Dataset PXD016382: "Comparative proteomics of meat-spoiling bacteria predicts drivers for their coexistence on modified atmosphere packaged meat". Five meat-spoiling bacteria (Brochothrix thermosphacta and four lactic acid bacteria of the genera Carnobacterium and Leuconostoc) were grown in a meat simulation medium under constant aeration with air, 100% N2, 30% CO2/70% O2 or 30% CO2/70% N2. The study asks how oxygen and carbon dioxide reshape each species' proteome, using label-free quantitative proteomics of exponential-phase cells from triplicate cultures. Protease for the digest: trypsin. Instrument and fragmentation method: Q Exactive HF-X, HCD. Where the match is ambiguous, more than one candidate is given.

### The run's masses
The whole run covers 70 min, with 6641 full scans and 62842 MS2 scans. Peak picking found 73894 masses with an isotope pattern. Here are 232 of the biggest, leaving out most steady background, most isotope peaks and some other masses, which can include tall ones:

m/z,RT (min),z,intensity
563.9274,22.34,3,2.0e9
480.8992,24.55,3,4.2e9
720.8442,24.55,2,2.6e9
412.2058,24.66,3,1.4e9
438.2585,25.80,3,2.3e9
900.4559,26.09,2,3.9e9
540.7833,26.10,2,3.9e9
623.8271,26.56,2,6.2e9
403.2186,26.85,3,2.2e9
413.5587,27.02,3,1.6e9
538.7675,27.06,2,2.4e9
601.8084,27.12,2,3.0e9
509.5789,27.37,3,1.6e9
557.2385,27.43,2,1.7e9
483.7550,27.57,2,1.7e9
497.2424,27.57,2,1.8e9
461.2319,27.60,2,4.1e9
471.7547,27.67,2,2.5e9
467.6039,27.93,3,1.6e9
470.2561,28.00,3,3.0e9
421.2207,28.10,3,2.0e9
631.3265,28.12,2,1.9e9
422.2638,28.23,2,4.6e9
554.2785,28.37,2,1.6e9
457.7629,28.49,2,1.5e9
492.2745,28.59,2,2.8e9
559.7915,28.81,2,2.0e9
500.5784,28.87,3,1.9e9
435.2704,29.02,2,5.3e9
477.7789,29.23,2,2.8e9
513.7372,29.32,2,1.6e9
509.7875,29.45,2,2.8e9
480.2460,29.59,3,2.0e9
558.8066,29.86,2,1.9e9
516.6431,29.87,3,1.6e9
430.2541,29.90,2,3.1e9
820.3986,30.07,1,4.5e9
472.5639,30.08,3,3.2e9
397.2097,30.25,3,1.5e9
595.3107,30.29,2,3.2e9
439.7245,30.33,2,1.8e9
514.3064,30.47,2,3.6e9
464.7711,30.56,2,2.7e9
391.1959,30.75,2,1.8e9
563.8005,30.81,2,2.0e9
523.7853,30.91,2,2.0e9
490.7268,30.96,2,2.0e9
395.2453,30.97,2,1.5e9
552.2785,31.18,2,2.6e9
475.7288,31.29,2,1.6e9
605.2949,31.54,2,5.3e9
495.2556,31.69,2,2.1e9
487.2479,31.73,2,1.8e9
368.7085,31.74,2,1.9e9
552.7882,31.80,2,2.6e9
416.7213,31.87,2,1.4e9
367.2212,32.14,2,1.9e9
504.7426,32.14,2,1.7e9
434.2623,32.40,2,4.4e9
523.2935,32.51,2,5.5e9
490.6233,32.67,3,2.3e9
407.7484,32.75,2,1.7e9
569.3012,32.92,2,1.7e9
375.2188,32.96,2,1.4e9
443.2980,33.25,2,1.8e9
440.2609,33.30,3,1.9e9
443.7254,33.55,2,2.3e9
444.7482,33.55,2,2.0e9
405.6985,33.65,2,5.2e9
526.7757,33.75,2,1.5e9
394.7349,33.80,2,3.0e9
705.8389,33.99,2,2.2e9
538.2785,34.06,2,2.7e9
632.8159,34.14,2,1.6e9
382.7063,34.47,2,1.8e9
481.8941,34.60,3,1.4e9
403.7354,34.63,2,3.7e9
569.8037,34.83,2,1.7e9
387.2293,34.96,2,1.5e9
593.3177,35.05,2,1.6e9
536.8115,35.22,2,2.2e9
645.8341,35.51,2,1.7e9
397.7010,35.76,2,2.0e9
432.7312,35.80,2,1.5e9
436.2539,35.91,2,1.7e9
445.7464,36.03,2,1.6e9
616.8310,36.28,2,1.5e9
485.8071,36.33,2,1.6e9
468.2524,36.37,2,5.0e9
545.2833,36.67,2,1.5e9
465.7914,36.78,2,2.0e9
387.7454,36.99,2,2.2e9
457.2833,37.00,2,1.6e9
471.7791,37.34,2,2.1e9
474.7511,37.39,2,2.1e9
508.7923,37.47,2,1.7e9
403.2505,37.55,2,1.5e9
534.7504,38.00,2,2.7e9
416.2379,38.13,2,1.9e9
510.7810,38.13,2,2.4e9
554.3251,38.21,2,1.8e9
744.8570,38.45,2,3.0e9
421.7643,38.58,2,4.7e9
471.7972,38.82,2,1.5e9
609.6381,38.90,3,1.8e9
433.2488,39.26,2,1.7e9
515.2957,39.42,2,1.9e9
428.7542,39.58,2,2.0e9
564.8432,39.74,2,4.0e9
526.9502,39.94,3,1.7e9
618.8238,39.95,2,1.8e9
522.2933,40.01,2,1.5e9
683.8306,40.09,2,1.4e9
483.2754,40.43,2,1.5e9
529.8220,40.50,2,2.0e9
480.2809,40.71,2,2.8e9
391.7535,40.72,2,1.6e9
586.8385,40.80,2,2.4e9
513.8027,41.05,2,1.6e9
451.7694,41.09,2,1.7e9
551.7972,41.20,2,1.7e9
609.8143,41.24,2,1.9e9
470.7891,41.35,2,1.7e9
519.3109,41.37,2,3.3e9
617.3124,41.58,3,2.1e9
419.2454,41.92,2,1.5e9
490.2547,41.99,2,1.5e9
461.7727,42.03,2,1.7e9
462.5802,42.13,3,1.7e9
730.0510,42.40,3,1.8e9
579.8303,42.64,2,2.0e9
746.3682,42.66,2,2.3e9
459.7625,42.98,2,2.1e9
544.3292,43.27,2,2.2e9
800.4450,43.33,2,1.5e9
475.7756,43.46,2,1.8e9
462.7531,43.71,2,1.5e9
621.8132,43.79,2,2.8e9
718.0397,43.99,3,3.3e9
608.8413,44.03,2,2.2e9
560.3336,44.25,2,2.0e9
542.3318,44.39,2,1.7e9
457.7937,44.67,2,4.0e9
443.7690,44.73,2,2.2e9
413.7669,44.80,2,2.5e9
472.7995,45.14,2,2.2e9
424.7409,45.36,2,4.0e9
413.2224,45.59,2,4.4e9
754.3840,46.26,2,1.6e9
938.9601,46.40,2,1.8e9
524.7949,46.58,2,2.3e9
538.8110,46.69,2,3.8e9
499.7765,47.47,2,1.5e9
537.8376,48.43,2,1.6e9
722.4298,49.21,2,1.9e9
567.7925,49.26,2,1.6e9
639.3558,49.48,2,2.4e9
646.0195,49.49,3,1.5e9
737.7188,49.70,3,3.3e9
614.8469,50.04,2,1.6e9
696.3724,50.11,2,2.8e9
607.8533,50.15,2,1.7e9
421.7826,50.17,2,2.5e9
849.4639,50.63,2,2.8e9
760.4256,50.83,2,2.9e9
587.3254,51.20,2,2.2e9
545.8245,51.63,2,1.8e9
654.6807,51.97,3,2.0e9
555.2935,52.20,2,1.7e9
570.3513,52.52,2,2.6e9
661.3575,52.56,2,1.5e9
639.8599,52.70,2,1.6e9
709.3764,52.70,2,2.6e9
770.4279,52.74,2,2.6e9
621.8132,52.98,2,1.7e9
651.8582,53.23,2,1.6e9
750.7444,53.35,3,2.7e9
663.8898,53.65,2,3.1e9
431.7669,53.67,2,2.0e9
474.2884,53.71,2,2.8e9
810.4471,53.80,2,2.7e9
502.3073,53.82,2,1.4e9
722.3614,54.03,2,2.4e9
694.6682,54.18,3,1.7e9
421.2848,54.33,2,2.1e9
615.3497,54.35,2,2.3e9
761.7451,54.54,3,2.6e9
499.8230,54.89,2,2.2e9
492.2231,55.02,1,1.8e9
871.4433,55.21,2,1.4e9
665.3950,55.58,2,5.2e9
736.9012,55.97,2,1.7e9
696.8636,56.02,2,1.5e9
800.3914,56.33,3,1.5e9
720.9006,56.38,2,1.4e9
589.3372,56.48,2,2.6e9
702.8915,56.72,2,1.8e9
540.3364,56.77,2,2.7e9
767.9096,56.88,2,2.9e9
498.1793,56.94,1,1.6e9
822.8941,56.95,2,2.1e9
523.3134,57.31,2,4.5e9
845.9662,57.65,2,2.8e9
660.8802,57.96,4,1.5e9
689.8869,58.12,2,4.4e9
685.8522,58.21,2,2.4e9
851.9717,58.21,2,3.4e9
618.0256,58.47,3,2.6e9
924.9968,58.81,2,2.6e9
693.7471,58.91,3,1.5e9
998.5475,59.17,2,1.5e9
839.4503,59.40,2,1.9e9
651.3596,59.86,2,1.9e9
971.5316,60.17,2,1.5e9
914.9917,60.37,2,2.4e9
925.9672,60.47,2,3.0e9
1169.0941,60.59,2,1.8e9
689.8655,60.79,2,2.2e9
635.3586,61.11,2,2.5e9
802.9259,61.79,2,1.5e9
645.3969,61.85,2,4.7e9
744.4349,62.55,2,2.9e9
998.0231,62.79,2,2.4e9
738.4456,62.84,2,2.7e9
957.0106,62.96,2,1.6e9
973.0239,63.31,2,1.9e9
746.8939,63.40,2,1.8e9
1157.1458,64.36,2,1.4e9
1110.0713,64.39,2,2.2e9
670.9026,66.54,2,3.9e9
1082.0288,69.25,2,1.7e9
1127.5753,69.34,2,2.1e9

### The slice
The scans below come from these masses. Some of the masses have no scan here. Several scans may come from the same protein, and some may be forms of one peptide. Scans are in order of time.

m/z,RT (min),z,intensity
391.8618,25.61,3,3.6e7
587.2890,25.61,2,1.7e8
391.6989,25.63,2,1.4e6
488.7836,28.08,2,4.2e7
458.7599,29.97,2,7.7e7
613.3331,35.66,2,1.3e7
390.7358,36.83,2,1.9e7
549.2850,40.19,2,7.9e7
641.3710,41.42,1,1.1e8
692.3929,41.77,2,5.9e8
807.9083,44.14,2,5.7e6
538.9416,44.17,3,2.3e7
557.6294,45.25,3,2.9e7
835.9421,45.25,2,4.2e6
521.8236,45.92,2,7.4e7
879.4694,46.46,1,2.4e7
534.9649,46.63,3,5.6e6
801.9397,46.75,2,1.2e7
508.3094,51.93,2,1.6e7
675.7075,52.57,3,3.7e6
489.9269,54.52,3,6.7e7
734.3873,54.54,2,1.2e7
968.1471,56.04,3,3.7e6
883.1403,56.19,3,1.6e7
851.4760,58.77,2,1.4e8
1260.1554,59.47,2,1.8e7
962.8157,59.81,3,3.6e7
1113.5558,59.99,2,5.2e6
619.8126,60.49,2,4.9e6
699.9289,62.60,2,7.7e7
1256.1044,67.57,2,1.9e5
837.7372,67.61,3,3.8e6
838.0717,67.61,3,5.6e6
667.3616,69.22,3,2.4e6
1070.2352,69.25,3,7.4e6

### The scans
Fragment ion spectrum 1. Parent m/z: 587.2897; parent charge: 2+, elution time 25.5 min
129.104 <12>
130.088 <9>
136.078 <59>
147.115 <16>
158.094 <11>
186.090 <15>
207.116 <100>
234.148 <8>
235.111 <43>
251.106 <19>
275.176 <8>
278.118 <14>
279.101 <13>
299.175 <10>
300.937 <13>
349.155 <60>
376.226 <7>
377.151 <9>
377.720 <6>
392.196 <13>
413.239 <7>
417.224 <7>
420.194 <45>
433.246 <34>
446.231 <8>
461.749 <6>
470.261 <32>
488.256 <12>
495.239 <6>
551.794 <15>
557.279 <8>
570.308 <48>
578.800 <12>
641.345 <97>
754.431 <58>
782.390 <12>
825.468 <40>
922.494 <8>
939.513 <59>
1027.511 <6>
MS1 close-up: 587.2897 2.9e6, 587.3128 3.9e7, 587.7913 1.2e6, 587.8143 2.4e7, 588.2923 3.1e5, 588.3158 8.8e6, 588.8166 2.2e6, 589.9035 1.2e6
Peak assignments: [(136.078, "imm. Y"), (251.106, "a2"), (147.115, "y1"), (279.101, "b2"), (782.390, "y7"), (129.104, "y1-H2O"), (130.088, "y1-NH3"), (446.231, "y4"), (234.148, "y2")]
Best hit: DYIAQHPDSK (good)
Probable second peptide in the scan: AYNAIAHGTGAK [z=2] - b2 235.111, y3 275.176, b3 349.155, y4 376.226, b4 420.194, y5 433.246, y6 570.308, y7 641.345, y8 754.431, y9 825.468, y10 939.513, b11 1027.511

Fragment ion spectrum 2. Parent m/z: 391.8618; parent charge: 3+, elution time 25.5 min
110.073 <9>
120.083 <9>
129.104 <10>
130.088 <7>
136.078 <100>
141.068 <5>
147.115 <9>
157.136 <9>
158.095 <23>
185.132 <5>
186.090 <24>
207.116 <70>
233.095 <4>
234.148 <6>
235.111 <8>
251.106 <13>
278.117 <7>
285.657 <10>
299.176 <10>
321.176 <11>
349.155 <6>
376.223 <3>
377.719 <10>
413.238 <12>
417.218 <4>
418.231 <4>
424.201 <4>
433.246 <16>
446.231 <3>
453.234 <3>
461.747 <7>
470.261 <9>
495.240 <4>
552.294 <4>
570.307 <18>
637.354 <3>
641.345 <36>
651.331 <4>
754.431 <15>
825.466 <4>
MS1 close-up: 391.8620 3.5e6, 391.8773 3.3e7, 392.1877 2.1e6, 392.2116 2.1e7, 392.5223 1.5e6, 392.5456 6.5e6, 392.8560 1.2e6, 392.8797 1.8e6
The same neutral mass as scan 1, at another charge and at about the same time. Shared peaks include that scan's y1, y2 and y4.
Peak assignments: [(136.078, "imm. Y"), (251.106, "a2"), (147.115, "y1"), (110.073, "imm. H"), (130.088, "y1-NH3"), (234.148, "y2"), (446.231, "y4")]
Best hit: DYIAQHPDSK (good)

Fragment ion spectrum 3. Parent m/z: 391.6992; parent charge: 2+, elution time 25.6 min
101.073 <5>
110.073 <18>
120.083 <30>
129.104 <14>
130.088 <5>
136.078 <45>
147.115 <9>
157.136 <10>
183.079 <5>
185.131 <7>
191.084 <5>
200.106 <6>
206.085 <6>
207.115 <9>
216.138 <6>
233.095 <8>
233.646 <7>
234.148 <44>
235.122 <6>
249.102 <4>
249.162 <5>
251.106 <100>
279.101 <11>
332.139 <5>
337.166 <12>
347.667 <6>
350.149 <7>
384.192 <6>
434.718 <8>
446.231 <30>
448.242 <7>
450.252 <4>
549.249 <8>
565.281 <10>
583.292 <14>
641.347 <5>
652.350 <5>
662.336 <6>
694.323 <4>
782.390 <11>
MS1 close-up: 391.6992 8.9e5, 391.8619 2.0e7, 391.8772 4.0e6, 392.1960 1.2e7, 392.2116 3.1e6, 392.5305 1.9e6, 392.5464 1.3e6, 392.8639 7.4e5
Against scan 2, the neutral mass is about 391.18 Da lighter. The two peak together, so the shorter may have broken off the longer in the ion source. Recurring here: that scan's y1, y2 and y4.
Peak assignments: [(234.148, "y2"), (446.231, "y4"), (110.073, "imm. H"), (129.104, "y1-H2O"), (583.292, "y5"), (337.166, "b3"), (782.390, "prec"), (565.281, "y5-H2O"), (147.115, "y1"), (549.249, "b5"), (350.149, "internal HPD"), (347.667, "y6-NH3(2+)"), (200.106, "b2"), (216.138, "y2-H2O"), (183.079, "b2-NH3"), (101.073, "imm. Q"), (130.088, "y1-NH3"), (694.323, "y6-NH3")]
Best hit: AQHPDSK (good)

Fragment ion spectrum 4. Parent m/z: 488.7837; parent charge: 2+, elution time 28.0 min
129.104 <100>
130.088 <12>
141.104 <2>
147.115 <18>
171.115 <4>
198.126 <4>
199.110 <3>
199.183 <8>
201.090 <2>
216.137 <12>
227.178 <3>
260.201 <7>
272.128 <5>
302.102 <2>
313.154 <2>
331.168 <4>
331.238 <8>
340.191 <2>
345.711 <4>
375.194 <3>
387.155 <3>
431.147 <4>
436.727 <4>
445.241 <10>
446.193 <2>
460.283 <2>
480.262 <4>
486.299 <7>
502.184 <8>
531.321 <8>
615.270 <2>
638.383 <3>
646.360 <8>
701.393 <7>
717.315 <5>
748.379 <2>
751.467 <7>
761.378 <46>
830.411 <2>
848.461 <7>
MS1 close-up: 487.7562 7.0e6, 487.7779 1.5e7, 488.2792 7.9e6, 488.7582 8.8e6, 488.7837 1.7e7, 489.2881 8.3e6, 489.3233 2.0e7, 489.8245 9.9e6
Peak assignments: [(147.115, "y1"), (130.088, "y1-NH3"), (486.299, "y4"), (848.461, "y7"), (701.393, "b6"), (480.262, "prec-NH3(2+)")]
Best hit: KFSQPLEK (good)

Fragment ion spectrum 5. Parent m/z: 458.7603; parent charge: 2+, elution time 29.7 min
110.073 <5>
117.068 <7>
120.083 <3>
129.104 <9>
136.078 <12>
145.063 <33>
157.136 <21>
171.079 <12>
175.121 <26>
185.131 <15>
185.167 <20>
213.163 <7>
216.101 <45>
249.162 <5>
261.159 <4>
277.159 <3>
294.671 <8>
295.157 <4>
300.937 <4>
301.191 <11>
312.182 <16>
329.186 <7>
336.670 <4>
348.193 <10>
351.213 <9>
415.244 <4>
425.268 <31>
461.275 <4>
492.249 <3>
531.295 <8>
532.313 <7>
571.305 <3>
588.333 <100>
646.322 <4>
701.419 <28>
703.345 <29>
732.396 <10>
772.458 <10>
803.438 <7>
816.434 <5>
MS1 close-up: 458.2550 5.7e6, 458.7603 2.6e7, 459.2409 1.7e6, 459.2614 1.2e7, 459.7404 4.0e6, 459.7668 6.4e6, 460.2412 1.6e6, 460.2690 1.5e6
Peak assignments: [(588.333, "y4"), (216.101, "b3"), (145.063, "b2"), (425.268, "y3"), (701.419, "y5"), (175.121, "y1"), (157.136, "internal AI-CO"), (312.182, "y2"), (185.131, "internal AI"), (136.078, "imm. Y"), (301.191, "a4"), (772.458, "y6"), (351.213, "y5(2+)"), (294.671, "y4(2+)"), (329.186, "b4"), (117.068, "a2"), (249.162, "internal IY-CO"), (110.073, "imm. H"), (415.244, "y7(2+)"), (295.157, "y2-NH3"), (571.305, "y4-NH3"), (492.249, "b5"), (277.159, "internal IY")]
Best hit: SGAIYIHR (firm)

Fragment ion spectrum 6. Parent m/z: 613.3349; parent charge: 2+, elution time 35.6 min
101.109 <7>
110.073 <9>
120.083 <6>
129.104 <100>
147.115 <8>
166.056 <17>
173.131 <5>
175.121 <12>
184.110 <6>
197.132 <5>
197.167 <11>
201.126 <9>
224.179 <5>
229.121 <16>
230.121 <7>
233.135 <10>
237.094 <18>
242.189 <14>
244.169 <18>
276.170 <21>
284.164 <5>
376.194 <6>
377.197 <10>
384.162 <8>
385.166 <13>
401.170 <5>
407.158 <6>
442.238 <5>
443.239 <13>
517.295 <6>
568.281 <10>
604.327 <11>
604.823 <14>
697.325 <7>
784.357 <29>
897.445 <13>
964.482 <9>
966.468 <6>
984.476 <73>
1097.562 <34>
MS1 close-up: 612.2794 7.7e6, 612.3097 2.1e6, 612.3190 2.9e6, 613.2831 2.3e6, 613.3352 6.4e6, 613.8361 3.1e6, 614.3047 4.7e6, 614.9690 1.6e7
Peak assignments: [(984.476, "y8"), (1097.562, "y9"), (784.357, "y6"), (276.170, "y2"), (604.823, "prec-NH3(2+)"), (242.189, "b2"), (897.445, "y7"), (175.121, "y1"), (604.327, "prec-H2O(2+)"), (568.281, "y4"), (201.126, "internal LS"), (101.109, "a1"), (697.325, "y5"), (966.468, "y8-H2O"), (224.179, "b2-H2O"), (173.131, "internal LS-CO")]
Best hit: KLSISEYETR (firm)

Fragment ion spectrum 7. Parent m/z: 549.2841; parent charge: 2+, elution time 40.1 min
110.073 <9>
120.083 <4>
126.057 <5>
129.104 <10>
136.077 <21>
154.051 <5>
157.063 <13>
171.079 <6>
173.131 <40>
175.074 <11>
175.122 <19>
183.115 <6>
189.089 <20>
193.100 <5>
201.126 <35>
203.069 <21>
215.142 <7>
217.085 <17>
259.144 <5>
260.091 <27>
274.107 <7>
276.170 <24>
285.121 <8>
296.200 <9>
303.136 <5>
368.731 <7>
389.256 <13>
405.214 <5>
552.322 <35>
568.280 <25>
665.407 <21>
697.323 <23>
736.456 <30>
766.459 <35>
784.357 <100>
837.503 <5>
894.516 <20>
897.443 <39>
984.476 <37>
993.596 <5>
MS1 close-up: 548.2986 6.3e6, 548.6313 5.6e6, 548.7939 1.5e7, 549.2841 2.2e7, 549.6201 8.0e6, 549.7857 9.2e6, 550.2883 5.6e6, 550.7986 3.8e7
Against scan 6, this peptide measures about 128.10 Da lighter. Shared peaks include scan 6's y1, y2, y4, y5, y6, y7 and y8.
Peak assignments: [(784.357, "y6"), (173.131, "a2"), (897.443, "y7"), (984.476, "y8"), (201.126, "b2"), (568.280, "y4"), (276.170, "y2"), (697.323, "y5"), (136.077, "imm. Y"), (175.122, "y1"), (296.200, "b3-H2O"), (183.115, "b2-H2O"), (405.214, "y3"), (259.144, "y2-NH3")]
Best hit: LSISEYETR (firm)
Probable second peptide in the scan: SEGYSEGTVPLHTLR [z=3] - b2 217.085, b3 274.107, y3 389.256, y6 736.456, y9 993.596

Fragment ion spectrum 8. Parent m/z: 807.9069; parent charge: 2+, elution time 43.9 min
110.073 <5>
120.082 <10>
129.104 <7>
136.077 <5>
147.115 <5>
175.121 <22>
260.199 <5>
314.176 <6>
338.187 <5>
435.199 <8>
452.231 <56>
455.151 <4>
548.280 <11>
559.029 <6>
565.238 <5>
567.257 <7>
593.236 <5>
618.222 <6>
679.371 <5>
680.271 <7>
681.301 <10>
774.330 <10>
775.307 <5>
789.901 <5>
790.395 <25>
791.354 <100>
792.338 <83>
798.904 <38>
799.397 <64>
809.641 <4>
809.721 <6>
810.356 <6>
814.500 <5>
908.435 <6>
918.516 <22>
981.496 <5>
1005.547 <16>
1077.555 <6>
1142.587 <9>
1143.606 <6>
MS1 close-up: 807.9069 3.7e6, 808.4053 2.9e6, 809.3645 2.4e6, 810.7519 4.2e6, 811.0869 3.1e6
Peak assignments: [(799.397, "prec-NH3(2+)"), (798.904, "prec-H2O(2+)"), (918.516, "y8"), (175.121, "y1"), (1005.547, "y9"), (120.082, "imm. F"), (1142.587, "y10"), (680.271, "b6-NH3"), (593.236, "b5-NH3"), (110.073, "imm. H")]
Best hit: QESQHSPIEFVTGR (good)

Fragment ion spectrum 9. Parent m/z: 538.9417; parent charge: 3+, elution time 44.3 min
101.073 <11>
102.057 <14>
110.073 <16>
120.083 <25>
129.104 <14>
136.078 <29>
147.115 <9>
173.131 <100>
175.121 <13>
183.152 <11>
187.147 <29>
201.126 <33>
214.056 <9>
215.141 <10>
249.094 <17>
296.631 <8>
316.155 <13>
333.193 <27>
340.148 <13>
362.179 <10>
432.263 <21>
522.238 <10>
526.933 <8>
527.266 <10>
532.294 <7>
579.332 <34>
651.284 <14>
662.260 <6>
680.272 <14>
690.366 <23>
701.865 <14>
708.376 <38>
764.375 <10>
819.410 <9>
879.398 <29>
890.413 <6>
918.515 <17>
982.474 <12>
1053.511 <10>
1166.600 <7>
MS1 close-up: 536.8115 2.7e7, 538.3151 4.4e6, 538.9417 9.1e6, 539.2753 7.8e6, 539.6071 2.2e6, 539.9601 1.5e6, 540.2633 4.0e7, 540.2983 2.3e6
Peak assignments: [(708.376, "y6"), (579.332, "y5"), (333.193, "y3"), (120.083, "imm. F"), (690.366, "y6-H2O"), (432.263, "y4"), (918.515, "y8"), (110.073, "imm. H"), (680.272, "b6-NH3"), (102.057, "imm. E"), (175.121, "y1"), (340.148, "b6-H2O(2+)"), (101.073, "a1"), (296.631, "b5-H2O(2+)"), (890.413, "b8-NH3")]
Best hit: QESQHSPIEFVTGR (good)

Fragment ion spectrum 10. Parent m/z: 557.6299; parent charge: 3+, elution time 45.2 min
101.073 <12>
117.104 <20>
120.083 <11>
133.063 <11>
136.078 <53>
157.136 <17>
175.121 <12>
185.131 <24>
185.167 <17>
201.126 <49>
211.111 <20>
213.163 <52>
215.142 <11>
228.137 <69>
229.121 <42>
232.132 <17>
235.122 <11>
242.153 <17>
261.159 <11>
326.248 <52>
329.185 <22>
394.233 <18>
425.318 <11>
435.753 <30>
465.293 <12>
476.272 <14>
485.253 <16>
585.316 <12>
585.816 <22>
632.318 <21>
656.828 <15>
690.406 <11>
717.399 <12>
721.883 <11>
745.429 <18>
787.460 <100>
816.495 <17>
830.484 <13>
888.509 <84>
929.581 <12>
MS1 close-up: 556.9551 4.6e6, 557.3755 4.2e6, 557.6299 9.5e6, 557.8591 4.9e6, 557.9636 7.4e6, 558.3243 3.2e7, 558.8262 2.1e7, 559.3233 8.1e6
Peak assignments: [(201.126, "a2"), (229.121, "b2"), (632.318, "y5"), (211.111, "b2-H2O"), (485.253, "y4"), (656.828, "y11-NH3(2+)"), (101.073, "imm. Q"), (120.083, "imm. F"), (261.159, "y2"), (721.883, "y12(2+)")]
Best hit: VEIQEAQQLFSHNK (good)

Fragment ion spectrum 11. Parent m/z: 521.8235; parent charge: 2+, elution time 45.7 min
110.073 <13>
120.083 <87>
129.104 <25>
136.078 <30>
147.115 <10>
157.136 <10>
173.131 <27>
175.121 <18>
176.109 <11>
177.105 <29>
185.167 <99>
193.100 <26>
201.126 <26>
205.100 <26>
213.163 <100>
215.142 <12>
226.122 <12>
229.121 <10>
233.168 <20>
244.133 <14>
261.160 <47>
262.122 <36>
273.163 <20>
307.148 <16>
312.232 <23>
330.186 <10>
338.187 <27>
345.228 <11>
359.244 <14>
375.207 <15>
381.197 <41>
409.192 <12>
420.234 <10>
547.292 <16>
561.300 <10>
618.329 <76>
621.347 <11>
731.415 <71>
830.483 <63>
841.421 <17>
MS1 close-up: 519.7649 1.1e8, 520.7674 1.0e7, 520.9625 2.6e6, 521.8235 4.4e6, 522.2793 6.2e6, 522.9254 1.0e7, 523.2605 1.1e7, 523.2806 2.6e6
Peak assignments: [(213.163, "b2"), (185.167, "a2"), (618.329, "y6"), (731.415, "y7"), (830.483, "y8"), (201.126, "internal DI-CO"), (312.232, "b3"), (175.121, "y1"), (359.244, "y3"), (561.300, "y5"), (229.121, "internal DI")]
Best hit: VLVIGSDIAR (good)

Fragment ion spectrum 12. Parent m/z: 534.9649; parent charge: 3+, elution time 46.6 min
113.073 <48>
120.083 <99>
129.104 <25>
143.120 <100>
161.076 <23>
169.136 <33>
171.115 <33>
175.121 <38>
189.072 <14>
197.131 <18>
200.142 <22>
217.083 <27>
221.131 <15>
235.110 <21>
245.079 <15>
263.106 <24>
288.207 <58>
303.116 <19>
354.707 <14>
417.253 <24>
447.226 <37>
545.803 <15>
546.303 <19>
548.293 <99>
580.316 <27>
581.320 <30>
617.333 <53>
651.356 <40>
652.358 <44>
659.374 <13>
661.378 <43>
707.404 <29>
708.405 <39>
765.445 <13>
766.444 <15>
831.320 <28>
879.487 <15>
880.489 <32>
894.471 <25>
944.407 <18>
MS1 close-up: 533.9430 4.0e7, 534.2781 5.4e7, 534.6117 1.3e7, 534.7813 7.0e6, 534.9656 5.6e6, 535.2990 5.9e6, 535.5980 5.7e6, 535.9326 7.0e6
Peak assignments: [(143.120, "a2"), (120.083, "imm. F"), (617.333, "y6"), (447.226, "y4"), (171.115, "b2"), (659.374, "y12(2+)")]
Best hit: GIDPNKFTIGIGQDK (good)

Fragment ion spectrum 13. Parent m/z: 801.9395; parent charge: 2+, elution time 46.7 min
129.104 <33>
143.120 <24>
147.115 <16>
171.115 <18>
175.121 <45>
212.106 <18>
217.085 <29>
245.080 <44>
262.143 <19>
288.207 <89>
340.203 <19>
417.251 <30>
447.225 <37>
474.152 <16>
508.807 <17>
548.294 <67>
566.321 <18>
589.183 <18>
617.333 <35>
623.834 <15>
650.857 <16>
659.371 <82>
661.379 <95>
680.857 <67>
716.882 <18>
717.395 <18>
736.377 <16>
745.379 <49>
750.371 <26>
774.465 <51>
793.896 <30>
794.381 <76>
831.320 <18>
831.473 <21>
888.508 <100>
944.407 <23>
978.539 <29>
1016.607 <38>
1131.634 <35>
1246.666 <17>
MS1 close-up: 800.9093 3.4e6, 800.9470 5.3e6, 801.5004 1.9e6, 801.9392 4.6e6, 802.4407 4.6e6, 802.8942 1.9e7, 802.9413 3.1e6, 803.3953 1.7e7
The same neutral mass as scan 12, at another charge and at about the same time. Recurring here: scan 12's b2, y4, y6 and y12(2+).
Peak assignments: [(659.371, "y12(2+)"), (447.225, "y4"), (617.333, "y6"), (129.104, "y1-H2O"), (978.539, "y9"), (143.120, "a2"), (831.473, "y8"), (340.203, "internal PNK"), (262.143, "y2"), (171.115, "b2"), (716.882, "y13(2+)"), (147.115, "y1"), (650.857, "y12-NH3(2+)")]
Best hit: GIDPNKFTIGIGQDK (firm)
Probable second peptide in the scan: DENDDKNIIMEIR [z=2] - y1 175.121, b2 245.080, y2 288.207, y3 417.251, b4 474.152, y4 548.294, b5 589.183, y5 661.379, y6 774.465, b7 831.320, y7 888.508, b8 944.407, y8 1016.607, y9 1131.634, y10 1246.666

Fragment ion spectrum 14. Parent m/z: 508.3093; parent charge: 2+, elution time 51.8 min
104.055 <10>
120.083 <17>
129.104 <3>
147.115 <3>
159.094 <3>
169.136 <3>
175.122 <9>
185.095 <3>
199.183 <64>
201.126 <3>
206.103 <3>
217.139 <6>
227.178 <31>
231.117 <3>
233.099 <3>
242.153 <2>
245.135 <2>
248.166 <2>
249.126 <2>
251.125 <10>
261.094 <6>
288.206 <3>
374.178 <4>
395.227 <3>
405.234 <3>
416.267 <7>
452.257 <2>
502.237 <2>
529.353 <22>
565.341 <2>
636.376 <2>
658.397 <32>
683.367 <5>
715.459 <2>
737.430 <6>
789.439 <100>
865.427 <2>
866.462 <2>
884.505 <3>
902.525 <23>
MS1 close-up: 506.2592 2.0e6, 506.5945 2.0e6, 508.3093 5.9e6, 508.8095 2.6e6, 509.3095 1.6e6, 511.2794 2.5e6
Peak assignments: [(789.439, "y6"), (199.183, "a2"), (658.397, "y5"), (227.178, "b2"), (902.525, "y7"), (529.353, "y4"), (104.055, "imm. M"), (175.122, "y1"), (416.267, "y3"), (261.094, "internal ME"), (217.139, "internal LM-CO"), (374.178, "internal LME"), (288.206, "y2"), (395.227, "y6(2+)"), (233.099, "internal ME-CO"), (242.153, "internal IQ"), (245.135, "internal LM"), (502.237, "internal MEIQ")]
Best hit: ILMEIQIR (firm)
Probable second peptide in the scan: MFTALGFTK [z=2] - y1 147.115, y2 248.166, y4 452.257, y5 565.341, y6 636.376, y7 737.430, y8 884.505

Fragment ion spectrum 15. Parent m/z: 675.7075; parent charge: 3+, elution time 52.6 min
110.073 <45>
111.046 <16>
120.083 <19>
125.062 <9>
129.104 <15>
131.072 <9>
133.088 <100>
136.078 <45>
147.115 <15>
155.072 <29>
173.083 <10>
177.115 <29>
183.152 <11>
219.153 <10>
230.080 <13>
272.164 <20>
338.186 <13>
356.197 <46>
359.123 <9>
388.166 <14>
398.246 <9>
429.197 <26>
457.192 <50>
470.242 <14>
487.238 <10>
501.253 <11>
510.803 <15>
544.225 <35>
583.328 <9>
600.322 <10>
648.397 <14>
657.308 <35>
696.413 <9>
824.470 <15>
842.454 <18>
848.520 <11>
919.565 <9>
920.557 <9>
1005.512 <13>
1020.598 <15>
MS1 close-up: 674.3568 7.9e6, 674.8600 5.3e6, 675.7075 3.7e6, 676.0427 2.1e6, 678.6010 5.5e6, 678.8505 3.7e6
Peak assignments: [(110.073, "imm. H"), (136.078, "imm. Y"), (842.454, "b7"), (147.115, "y1"), (510.803, "y9(2+)"), (1020.598, "y9"), (824.470, "y7"), (129.104, "y1-H2O"), (388.166, "b3"), (470.242, "y4"), (1005.512, "b8"), (501.253, "b4"), (600.322, "b5"), (696.413, "y6"), (583.328, "y5")]
Best hit: SYHIVLEYPVQLIHGEK (firm)

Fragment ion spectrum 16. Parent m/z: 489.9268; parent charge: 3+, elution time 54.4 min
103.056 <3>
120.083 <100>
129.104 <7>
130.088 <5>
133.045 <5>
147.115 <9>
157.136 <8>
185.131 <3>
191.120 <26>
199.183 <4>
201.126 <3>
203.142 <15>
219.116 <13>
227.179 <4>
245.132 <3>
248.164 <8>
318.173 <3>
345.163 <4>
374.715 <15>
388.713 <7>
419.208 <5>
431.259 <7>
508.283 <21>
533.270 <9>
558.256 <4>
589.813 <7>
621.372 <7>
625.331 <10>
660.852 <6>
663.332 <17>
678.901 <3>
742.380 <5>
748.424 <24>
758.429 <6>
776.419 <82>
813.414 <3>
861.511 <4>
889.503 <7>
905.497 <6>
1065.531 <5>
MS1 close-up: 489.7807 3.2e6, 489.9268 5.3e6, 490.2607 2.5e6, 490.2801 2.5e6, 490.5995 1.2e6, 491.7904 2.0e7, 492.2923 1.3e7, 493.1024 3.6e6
Peak assignments: [(120.083, "imm. F"), (191.120, "a2"), (508.283, "y4"), (219.116, "b2"), (625.331, "y10(2+)"), (147.115, "y1"), (533.270, "y8(2+)"), (248.164, "y2"), (157.136, "internal AL-CO"), (129.104, "y1-H2O"), (621.372, "y5"), (589.813, "y9(2+)"), (905.497, "y7"), (660.852, "y11(2+)"), (758.429, "y6"), (1065.531, "y8"), (133.045, "imm. C(cam)"), (130.088, "y1-NH3"), (558.256, "internal LC[Carbamidomethyl]FH"), (345.163, "internal ALC[Carbamidomethyl]"), (185.131, "internal AL")]
Best hit: FAALC[Carbamidomethyl]FHLPYTK (firm)

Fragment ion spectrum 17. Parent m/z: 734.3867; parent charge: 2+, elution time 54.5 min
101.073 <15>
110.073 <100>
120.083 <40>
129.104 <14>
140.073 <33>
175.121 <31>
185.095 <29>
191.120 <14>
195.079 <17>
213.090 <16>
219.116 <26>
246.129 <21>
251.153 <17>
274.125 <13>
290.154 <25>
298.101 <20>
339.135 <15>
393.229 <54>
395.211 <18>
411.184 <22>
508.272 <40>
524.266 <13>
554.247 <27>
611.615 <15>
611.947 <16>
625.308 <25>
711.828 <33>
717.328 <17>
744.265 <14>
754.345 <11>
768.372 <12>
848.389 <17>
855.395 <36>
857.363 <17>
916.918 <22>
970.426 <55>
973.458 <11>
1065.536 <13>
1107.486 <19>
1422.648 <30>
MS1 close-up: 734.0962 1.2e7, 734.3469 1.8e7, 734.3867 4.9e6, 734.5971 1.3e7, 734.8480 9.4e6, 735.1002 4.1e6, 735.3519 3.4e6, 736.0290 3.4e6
Same neutral mass as scan 16, at another charge and at about the same time. The peaks in common include that scan's b2, y4 and y8.
Peak assignments: [(110.073, "imm. H"), (120.083, "imm. F"), (508.272, "y4"), (219.116, "b2"), (290.154, "b3"), (191.120, "a2"), (524.266, "y8-H2O(2+)"), (1065.536, "y8")]
Best hit: FAALC[Carbamidomethyl]FHLPYTK (good)

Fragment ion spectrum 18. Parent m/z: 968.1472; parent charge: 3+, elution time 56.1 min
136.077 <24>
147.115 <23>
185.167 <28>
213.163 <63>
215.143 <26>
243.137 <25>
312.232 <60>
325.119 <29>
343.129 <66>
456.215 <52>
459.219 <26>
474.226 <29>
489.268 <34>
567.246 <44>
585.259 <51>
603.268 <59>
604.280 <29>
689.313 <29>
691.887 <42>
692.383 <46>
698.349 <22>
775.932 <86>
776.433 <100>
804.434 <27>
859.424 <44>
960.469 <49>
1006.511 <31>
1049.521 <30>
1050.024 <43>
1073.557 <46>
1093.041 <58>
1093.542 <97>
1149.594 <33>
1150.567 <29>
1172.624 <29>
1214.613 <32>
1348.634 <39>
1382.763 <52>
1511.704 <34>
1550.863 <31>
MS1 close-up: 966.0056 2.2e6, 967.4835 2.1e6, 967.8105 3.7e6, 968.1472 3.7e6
Peak assignments: [(776.433, "y14(2+) iso1"), (1093.542, "y20(2+) iso1"), (775.932, "y14(2+)"), (343.129, "b4-H2O"), (213.163, "internal IV"), (603.268, "b6"), (1093.041, "y20(2+)"), (1382.763, "y12"), (456.215, "b5-H2O"), (585.259, "b6-H2O"), (960.469, "y8"), (1073.557, "y9"), (692.383, "y12(2+) iso1"), (859.424, "y7"), (1050.024, "y19(2+) iso1"), (691.887, "y12(2+)"), (1149.594, "y21(2+)"), (1550.863, "y14"), (1049.521, "y19(2+)"), (689.313, "y5"), (1172.624, "y10"), (474.226, "b5"), (185.167, "internal IV-CO"), (215.143, "internal TL"), (459.219, "y3"), (243.137, "internal LE"), (698.349, "b7-H2O")]
Best hit: DGSTLEISSTDEDPAPIVLTGITEHM[Oxidation]R at M+2 (good)

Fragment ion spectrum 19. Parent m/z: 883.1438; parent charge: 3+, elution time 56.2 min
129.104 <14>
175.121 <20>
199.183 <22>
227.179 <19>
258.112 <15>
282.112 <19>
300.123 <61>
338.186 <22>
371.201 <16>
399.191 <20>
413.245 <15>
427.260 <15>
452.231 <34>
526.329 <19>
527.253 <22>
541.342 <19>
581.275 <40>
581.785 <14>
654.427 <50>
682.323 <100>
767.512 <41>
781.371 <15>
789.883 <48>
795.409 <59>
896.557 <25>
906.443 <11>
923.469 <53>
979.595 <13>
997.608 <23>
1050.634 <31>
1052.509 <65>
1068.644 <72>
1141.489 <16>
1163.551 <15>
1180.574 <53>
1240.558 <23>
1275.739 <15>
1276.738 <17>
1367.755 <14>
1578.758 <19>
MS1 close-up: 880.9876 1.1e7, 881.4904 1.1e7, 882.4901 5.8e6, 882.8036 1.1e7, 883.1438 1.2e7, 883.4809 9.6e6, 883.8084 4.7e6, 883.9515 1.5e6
Peak assignments: [(682.323, "y5"), (1068.644, "b10"), (1052.509, "y8"), (300.123, "internal PSD"), (795.409, "y6"), (1180.574, "y9"), (923.469, "y7"), (654.427, "b6"), (789.883, "y13(2+)"), (767.512, "b7"), (581.275, "y4"), (452.231, "y3"), (1050.634, "b10-H2O"), (896.557, "b8"), (997.608, "b9"), (527.253, "internal PSDVQ"), (338.186, "y2"), (199.183, "internal LI-CO"), (399.191, "internal ETAP"), (175.121, "y1"), (282.112, "internal PSD-H2O"), (227.179, "internal LI"), (1578.758, "y13"), (541.342, "b5"), (781.371, "y13-NH3(2+)"), (413.245, "internal ALDL"), (258.112, "internal QE"), (1163.551, "y9-NH3"), (1367.755, "b13"), (581.785, "y9-H2O(2+)"), (979.595, "b9-H2O"), (906.443, "y7-NH3")]
Best hit: KALDLIIETAPSDVQEQLTENYR at M+1 (firm)

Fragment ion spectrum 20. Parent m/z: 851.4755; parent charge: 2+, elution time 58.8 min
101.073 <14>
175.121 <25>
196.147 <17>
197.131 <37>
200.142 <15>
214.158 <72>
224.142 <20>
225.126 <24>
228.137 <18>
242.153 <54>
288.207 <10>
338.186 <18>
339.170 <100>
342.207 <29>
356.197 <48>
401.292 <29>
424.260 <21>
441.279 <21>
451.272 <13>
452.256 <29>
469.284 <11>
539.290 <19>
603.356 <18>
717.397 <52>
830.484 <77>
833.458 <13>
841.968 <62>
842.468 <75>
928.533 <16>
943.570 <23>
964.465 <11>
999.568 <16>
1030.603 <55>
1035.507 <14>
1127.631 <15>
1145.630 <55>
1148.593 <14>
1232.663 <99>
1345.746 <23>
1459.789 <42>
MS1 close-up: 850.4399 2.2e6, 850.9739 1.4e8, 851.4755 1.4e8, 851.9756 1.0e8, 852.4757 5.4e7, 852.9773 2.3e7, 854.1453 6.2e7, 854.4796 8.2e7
Peak assignments: [(339.170, "b3-NH3"), (1232.663, "y11"), (830.484, "y7"), (842.468, "prec-H2O(2+) iso1"), (214.158, "a2"), (841.968, "prec-H2O(2+)"), (1145.630, "y10"), (1030.603, "y9"), (242.153, "b2"), (717.397, "y6"), (356.197, "b3"), (1459.789, "y13"), (401.292, "y3"), (452.256, "b4-NH3"), (175.121, "y1"), (225.126, "b2-NH3"), (1345.746, "y12"), (943.570, "y8"), (224.142, "b2-H2O"), (539.290, "b5-NH3"), (603.356, "y5"), (228.137, "internal LN"), (338.186, "b3-H2O"), (200.142, "internal LN-CO"), (101.073, "a1"), (451.272, "b4-H2O"), (469.284, "b4"), (288.207, "y2")]
Best hit: QLNLSDSIINSDLLR at M+1 (good)
Probable second peptide in the scan: LLDYAQAGDNIGALLR [z=2] - b3 342.207, y9 928.533, y10 999.568, y11 1127.631

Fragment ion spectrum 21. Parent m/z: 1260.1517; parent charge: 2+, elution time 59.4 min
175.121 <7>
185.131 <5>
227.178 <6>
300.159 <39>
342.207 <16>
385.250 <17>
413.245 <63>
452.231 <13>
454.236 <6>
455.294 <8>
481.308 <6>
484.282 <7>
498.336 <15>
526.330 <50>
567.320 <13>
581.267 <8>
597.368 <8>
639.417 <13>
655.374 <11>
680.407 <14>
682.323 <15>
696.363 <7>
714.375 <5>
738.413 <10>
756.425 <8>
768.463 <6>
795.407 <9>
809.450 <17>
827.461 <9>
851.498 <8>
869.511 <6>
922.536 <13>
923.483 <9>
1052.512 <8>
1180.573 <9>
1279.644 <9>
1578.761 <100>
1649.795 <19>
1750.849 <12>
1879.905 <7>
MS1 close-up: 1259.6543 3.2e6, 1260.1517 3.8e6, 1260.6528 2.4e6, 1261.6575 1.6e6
Peak assignments: [(1578.761, "y13"), (413.245, "b4"), (526.330, "b5"), (300.159, "b3"), (1649.795, "y14"), (385.250, "a4"), (342.207, "internal LDL"), (682.323, "y5"), (498.336, "a5"), (922.536, "b9-H2O"), (452.231, "y3"), (639.417, "b6"), (1750.849, "y15"), (1180.573, "y9"), (1279.644, "y10"), (795.407, "y6"), (1052.512, "y8"), (455.294, "internal LDLI"), (851.498, "b8-H2O"), (175.121, "y1"), (1879.905, "y16"), (227.178, "internal LI"), (768.463, "b7"), (869.511, "b8"), (185.131, "b2")]
Best hit: ALDLIIETAPSDVQEQLTENYR at M+1 (firm)

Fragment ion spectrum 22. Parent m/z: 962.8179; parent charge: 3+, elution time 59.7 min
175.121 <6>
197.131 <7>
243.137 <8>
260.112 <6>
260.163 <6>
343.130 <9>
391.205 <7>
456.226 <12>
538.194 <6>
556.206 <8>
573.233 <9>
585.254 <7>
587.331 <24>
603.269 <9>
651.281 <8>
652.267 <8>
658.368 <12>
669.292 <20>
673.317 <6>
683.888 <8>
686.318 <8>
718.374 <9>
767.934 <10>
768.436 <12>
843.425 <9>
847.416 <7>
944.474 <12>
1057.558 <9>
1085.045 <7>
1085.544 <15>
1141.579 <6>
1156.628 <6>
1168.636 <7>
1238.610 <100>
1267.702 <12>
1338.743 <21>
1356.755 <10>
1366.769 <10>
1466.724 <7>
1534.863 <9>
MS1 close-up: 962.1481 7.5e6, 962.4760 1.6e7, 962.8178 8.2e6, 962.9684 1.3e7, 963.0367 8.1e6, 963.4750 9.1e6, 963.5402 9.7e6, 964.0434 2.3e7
Peak assignments: [(1085.544, "y20(2+) iso1"), (768.436, "y14(2+) iso1"), (944.474, "y8"), (1366.769, "y12"), (767.934, "y14(2+)"), (603.269, "b6"), (343.130, "b4-H2O"), (843.425, "y7"), (1057.558, "y9"), (1534.863, "y14"), (683.888, "y12(2+)"), (1085.045, "y20(2+)"), (585.254, "b6-H2O"), (673.317, "y5"), (1156.628, "y10"), (175.121, "y1"), (1141.579, "y21(2+)")]
Best hit: DGSTLEISSTDEDPAPIVLTGITEHMR at M+2 (good)

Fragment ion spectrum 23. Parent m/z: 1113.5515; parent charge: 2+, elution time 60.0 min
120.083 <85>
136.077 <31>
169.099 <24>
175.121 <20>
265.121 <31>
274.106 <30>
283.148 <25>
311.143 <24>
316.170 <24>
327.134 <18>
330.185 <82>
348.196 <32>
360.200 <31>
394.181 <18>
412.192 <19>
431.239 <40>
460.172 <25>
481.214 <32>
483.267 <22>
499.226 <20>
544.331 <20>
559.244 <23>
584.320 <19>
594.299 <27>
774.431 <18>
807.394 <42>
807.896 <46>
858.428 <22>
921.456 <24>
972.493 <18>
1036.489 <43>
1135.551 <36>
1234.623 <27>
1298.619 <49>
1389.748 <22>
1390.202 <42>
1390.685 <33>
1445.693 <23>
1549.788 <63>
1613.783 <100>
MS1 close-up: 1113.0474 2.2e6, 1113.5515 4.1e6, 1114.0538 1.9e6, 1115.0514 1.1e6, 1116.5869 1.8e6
Peak assignments: [(1613.783, "y14"), (120.083, "imm. F"), (330.185, "b3-H2O"), (1549.788, "y14-CH4SO"), (1298.619, "y11"), (807.896, "y14(2+) iso1"), (1036.489, "y9"), (807.394, "y14(2+)"), (431.239, "y4"), (1135.551, "y10"), (348.196, "b3"), (265.121, "internal YT"), (136.077, "imm. Y"), (360.200, "y3"), (594.299, "b5-H2O"), (1234.623, "y11-CH4SO"), (283.148, "internal FY-CO"), (316.170, "internal PAF"), (921.456, "y8"), (169.099, "internal PA"), (311.143, "internal FY"), (1445.693, "y12"), (499.226, "internal SFYT"), (544.331, "y5"), (175.121, "y1"), (412.192, "internal FYT"), (394.181, "internal FYT-H2O")]
Best hit: LSFYTPAFYVDM[Oxidation]TELANAR at M+1 (firm)

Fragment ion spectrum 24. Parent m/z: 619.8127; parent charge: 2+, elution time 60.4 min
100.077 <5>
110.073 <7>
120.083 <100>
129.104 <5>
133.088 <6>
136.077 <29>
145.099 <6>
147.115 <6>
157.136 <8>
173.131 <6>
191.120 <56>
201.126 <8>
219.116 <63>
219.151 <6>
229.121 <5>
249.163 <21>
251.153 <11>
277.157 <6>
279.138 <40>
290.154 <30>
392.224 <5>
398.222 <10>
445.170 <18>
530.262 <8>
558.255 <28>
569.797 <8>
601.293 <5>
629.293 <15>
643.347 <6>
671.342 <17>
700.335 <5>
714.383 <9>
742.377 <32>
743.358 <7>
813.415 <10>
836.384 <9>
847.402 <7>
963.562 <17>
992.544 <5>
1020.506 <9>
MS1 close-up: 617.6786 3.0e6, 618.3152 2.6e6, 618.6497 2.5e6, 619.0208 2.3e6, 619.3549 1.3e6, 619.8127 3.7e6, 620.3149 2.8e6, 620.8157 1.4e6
Against scan 16, the neutral mass is about 229.15 Da lighter. Shared peaks include that scan's b2. Moved by the same mass: scan 16's y4 to 279.138 (y2 here), y5 to 392.224 (y3 here), y8 to 836.384 (y6 here).
Peak assignments: [(120.083, "imm. F"), (219.116, "b2"), (191.120, "a2"), (279.138, "y2"), (290.154, "b3"), (136.077, "imm. Y"), (558.255, "internal LC[Carbamidomethyl]FH"), (445.170, "internal C[Carbamidomethyl]FH"), (251.153, "internal HL"), (398.222, "internal FHL"), (836.384, "y6"), (1020.506, "y8"), (847.402, "b7"), (110.073, "imm. H"), (392.224, "y3")]
Best hit: FAALC[Carbamidomethyl]FHLPY (firm)

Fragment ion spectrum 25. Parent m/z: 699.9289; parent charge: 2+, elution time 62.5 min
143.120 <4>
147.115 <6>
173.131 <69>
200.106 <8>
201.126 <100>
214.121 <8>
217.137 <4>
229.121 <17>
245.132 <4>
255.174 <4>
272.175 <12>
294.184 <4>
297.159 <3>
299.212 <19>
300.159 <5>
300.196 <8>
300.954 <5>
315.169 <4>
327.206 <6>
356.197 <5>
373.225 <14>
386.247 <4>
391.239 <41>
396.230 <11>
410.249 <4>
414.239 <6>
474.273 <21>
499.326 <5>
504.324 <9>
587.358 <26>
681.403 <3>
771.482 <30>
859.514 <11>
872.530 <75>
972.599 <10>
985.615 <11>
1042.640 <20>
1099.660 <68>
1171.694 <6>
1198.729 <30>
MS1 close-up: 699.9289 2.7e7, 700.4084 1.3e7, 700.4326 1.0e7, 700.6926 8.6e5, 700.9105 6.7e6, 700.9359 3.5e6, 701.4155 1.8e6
Peak assignments: [(201.126, "b2"), (872.530, "y8"), (173.131, "a2"), (1099.660, "y11"), (1198.729, "y12"), (771.482, "y7"), (587.358, "y5"), (474.273, "y4"), (1042.640, "y10"), (373.225, "y3"), (272.175, "y2"), (396.230, "b5-H2O"), (985.615, "y9"), (214.121, "internal VGG"), (300.196, "b3"), (414.239, "b5"), (327.206, "internal IVGG"), (300.159, "internal TTP"), (356.197, "y3-NH3"), (386.247, "y7(2+)"), (681.403, "b8-H2O")]
Best hit: SIVGGITALLTTPR (firm)

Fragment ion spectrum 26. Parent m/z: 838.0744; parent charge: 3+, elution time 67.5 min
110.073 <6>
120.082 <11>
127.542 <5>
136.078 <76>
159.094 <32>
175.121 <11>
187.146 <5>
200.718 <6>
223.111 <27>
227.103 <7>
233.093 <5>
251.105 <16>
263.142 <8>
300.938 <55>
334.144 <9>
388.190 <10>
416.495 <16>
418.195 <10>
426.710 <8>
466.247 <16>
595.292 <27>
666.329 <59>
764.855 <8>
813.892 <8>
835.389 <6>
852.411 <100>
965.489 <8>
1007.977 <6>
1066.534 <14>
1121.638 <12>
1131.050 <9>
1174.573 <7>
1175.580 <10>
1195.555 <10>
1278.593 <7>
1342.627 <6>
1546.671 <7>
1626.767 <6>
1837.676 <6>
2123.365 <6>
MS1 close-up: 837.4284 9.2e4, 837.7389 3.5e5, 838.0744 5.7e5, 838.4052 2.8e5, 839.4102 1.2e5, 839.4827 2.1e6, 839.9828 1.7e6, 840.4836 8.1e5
Peak assignments: [(852.411, "y6"), (136.078, "imm. Y"), (666.329, "y5"), (159.094, "imm. W"), (595.292, "y4"), (223.111, "a2"), (251.105, "b2"), (466.247, "y3"), (1066.534, "y8"), (175.121, "y1"), (120.082, "imm. F"), (1195.555, "y9"), (418.195, "y6-NH3(2+)"), (1131.050, "y17(2+)"), (334.144, "b3-H2O"), (965.489, "y7"), (426.710, "y6(2+)"), (764.855, "b12-H2O(2+)"), (813.892, "y12(2+)"), (1546.671, "b12"), (1174.573, "y18(2+)"), (1342.627, "y10"), (1626.767, "y12"), (835.389, "y6-NH3"), (110.073, "imm. H"), (233.093, "b2-H2O")]
Best hit: YSTEQYLHFFETIWAEYQR at M+1 (firm)

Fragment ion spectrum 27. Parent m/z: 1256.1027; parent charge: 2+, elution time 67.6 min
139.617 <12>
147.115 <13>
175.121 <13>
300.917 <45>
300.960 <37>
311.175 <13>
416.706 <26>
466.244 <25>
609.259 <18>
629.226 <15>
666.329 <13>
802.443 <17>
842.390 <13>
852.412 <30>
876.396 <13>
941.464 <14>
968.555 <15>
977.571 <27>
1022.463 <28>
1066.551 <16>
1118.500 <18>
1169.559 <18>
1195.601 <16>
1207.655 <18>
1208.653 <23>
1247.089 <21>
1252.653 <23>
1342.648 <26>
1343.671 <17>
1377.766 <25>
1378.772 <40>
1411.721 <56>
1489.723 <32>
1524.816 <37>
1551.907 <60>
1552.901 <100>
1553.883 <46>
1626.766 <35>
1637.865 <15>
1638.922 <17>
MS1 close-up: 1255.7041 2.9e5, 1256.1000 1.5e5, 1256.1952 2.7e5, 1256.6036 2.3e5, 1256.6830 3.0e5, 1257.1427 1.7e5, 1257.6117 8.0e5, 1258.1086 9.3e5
Peak assignments: [(1626.766, "y12"), (1489.723, "y11"), (852.412, "y6"), (1022.463, "b8"), (1342.648, "y10"), (466.244, "y3"), (1247.089, "prec-H2O(2+)"), (609.259, "b5"), (1169.559, "b9"), (1066.551, "y8"), (1195.601, "y9"), (175.121, "y1"), (666.329, "y5")]
Best hit: YSTEQYLHFFETIWAEYQR (firm)

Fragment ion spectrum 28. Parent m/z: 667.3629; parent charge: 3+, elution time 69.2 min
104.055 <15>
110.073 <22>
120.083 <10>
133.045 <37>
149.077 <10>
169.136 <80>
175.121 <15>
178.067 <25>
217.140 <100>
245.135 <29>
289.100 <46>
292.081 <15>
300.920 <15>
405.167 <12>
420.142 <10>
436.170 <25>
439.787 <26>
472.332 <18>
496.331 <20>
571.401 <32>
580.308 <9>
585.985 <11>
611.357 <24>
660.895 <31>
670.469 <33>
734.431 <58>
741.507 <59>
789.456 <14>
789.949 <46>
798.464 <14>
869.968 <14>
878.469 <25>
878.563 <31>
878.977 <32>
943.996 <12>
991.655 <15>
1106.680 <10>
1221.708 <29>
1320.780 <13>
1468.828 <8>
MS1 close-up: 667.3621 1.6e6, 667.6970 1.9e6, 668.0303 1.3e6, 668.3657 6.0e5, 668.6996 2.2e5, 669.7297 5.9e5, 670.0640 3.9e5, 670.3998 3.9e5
Peak assignments: [(217.140, "a2"), (741.507, "y7"), (734.431, "y13(2+)"), (289.100, "internal C[Carbamidomethyl]Q"), (789.949, "y14-NH3(2+)"), (133.045, "imm. C(cam)"), (670.469, "y6"), (878.977, "y15(2+) iso1"), (571.401, "y5"), (660.895, "y12(2+)"), (878.563, "y8"), (1221.708, "y11"), (245.135, "b2"), (439.787, "y8(2+)"), (436.170, "internal C[Carbamidomethyl]QF"), (878.469, "y15(2+)"), (611.357, "y11(2+)"), (110.073, "imm. H"), (496.331, "y9(2+)"), (472.332, "y4"), (104.055, "imm. M"), (292.081, "internal MC[Carbamidomethyl]"), (991.655, "y9"), (175.121, "y1"), (789.456, "y14-H2O(2+)"), (869.968, "y15-NH3(2+)"), (798.464, "y14(2+)"), (1320.780, "y12"), (405.167, "b3"), (943.996, "y16(2+)"), (585.985, "y15(3+)"), (1106.680, "y10"), (420.142, "internal MC[Carbamidomethyl]Q"), (120.083, "imm. F")]
Best hit: IMC[Carbamidomethyl]QFVDDIHAVVALLR (firm)

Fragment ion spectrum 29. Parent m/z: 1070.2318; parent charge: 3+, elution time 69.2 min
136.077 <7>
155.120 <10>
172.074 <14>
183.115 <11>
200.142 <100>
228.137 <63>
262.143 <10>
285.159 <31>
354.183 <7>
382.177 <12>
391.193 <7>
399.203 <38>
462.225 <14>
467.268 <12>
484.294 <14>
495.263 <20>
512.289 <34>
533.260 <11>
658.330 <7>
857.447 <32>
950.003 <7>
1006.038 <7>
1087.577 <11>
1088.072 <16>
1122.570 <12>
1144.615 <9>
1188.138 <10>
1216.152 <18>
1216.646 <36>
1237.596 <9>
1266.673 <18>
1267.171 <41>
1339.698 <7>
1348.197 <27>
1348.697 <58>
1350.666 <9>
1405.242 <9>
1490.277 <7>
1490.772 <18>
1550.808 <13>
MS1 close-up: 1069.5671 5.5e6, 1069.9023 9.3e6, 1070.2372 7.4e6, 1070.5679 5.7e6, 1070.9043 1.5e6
Peak assignments: [(200.142, "a2"), (228.137, "b2"), (1348.697, "y24(2+) iso1"), (1267.171, "y23(2+) iso1"), (399.203, "b4"), (1216.646, "y22(2+) iso1"), (512.289, "b5"), (857.447, "y8"), (285.159, "b3"), (1348.197, "y24(2+)"), (495.263, "b5-NH3"), (1266.673, "y23(2+)"), (1216.152, "y22(2+)"), (1490.772, "y27(2+) iso1"), (1088.072, "y19(2+) iso1"), (462.225, "y4"), (484.294, "a5"), (172.074, "internal GN"), (1550.808, "y14"), (382.177, "b4-NH3"), (467.268, "internal PNLAA"), (1122.570, "y10"), (533.260, "y5"), (1087.577, "y19(2+)"), (262.143, "y2"), (1237.596, "y11"), (1006.038, "y18(2+)"), (658.330, "b6-NH3"), (1339.698, "y24-NH3(2+)"), (1490.277, "y27(2+)"), (136.077, "imm. Y")]
Best hit: NIGNIYTGSLYLSFISLLDHQPNLAAEDK at M+2 (firm)

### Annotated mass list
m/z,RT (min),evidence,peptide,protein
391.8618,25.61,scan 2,DYIAQHPDSK,Hydroxymethylglutaryl-CoA synthase (A0AAW9K688)
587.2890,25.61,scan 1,DYIAQHPDSK,Hydroxymethylglutaryl-CoA synthase (A0AAW9K688)
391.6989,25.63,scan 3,AQHPDSK,Hydroxymethylglutaryl-CoA synthase (A0AAW9K688)
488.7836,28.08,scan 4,KFSQPLEK,Hydroxymethylglutaryl-CoA synthase (A0AAW9K688)
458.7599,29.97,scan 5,SGAIYIHR,Hydroxymethylglutaryl-CoA synthase (A0AAW9K688)
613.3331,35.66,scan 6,KLSISEYETR,Hydroxymethylglutaryl-CoA synthase (A0AAW9K688)
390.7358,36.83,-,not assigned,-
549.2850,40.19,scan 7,LSISEYETR,Hydroxymethylglutaryl-CoA synthase (A0AAW9K688)
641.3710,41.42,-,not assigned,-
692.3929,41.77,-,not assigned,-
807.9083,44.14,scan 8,QESQHSPIEFVTGR,GTP pyrophosphokinase family protein (A0AAW9K8B3)
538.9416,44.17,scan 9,QESQHSPIEFVTGR,GTP pyrophosphokinase family protein (A0AAW9K8B3)
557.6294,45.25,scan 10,VEIQEAQQLFSHNK,GTP pyrophosphokinase family protein (A0AAW9K8B3)
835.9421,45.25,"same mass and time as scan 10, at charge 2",VEIQEAQQLFSHNK,GTP pyrophosphokinase family protein (A0AAW9K8B3)
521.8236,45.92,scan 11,VLVIGSDIAR,Hydroxymethylglutaryl-CoA synthase (A0AAW9K688)
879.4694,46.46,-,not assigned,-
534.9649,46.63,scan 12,GIDPNKFTIGIGQDK,Hydroxymethylglutaryl-CoA synthase (A0AAW9K688)
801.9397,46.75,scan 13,GIDPNKFTIGIGQDK,Hydroxymethylglutaryl-CoA synthase (A0AAW9K688)
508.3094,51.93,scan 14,ILMEIQIR,GTP pyrophosphokinase family protein (A0AAW9K8B3)
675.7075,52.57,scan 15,SYHIVLEYPVQLIHGEK,GTP pyrophosphokinase family protein (A0AAW9K8B3)
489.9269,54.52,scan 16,FAALC[Carbamidomethyl]FHLPYTK,Hydroxymethylglutaryl-CoA synthase (A0AAW9K688)
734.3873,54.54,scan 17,FAALC[Carbamidomethyl]FHLPYTK,Hydroxymethylglutaryl-CoA synthase (A0AAW9K688)
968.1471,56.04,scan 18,DGSTLEISSTDEDPAPIVLTGITEHM[Oxidation]R at M+2,Hydroxymethylglutaryl-CoA synthase (A0AAW9K688)
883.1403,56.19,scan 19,KALDLIIETAPSDVQEQLTENYR at M+1,Hydroxymethylglutaryl-CoA synthase (A0AAW9K688)
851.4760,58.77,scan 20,QLNLSDSIINSDLLR at M+1,LTA synthase family protein (A0AAW9K4K4)
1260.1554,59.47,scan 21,ALDLIIETAPSDVQEQLTENYR at M+1,Hydroxymethylglutaryl-CoA synthase (A0AAW9K688)
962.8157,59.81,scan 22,DGSTLEISSTDEDPAPIVLTGITEHMR at M+2,Hydroxymethylglutaryl-CoA synthase (A0AAW9K688)
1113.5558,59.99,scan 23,LSFYTPAFYVDM[Oxidation]TELANAR at M+1,Hydroxymethylglutaryl-CoA synthase (A0AAW9K688)
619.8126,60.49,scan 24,FAALC[Carbamidomethyl]FHLPY,Hydroxymethylglutaryl-CoA synthase (A0AAW9K688)
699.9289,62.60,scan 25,SIVGGITALLTTPR,YtxH domain-containing protein (A0AAW9K8E8)
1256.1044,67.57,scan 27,YSTEQYLHFFETIWAEYQR,Hydroxymethylglutaryl-CoA synthase (A0AAW9K688)
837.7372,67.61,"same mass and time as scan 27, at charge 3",YSTEQYLHFFETIWAEYQR,Hydroxymethylglutaryl-CoA synthase (A0AAW9K688)
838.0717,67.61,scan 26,YSTEQYLHFFETIWAEYQR at M+1,Hydroxymethylglutaryl-CoA synthase (A0AAW9K688)
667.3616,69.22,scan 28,IMC[Carbamidomethyl]QFVDDIHAVVALLR,GTP pyrophosphokinase family protein (A0AAW9K8B3)
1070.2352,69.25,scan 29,NIGNIYTGSLYLSFISLLDHQPNLAAEDK at M+2,Hydroxymethylglutaryl-CoA synthase (A0AAW9K688)

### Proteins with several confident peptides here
- Scans 1, 2, 3, 4, 5, 6, 7, 11, 12, 13, 16, 17, 18, 19, 21, 22, 23, 24, 26, 27 and 29: 16 peptides of Hydroxymethylglutaryl-CoA synthase (RAK27_11100, A0AAW9K688). These scans cover residues 8-41, 87-94, 123-142, 200-238, 242-264, 272-300, 341-350 and 358-384 of its 390 residues.
- Scans 8, 9, 10, 14, 15 and 28: 5 peptides of GTP pyrophosphokinase family protein (RAK27_07550, A0AAW9K8B3). These scans cover residues 32-45, 78-94, 118-134, 136-143 and 192-205 of its 217 residues.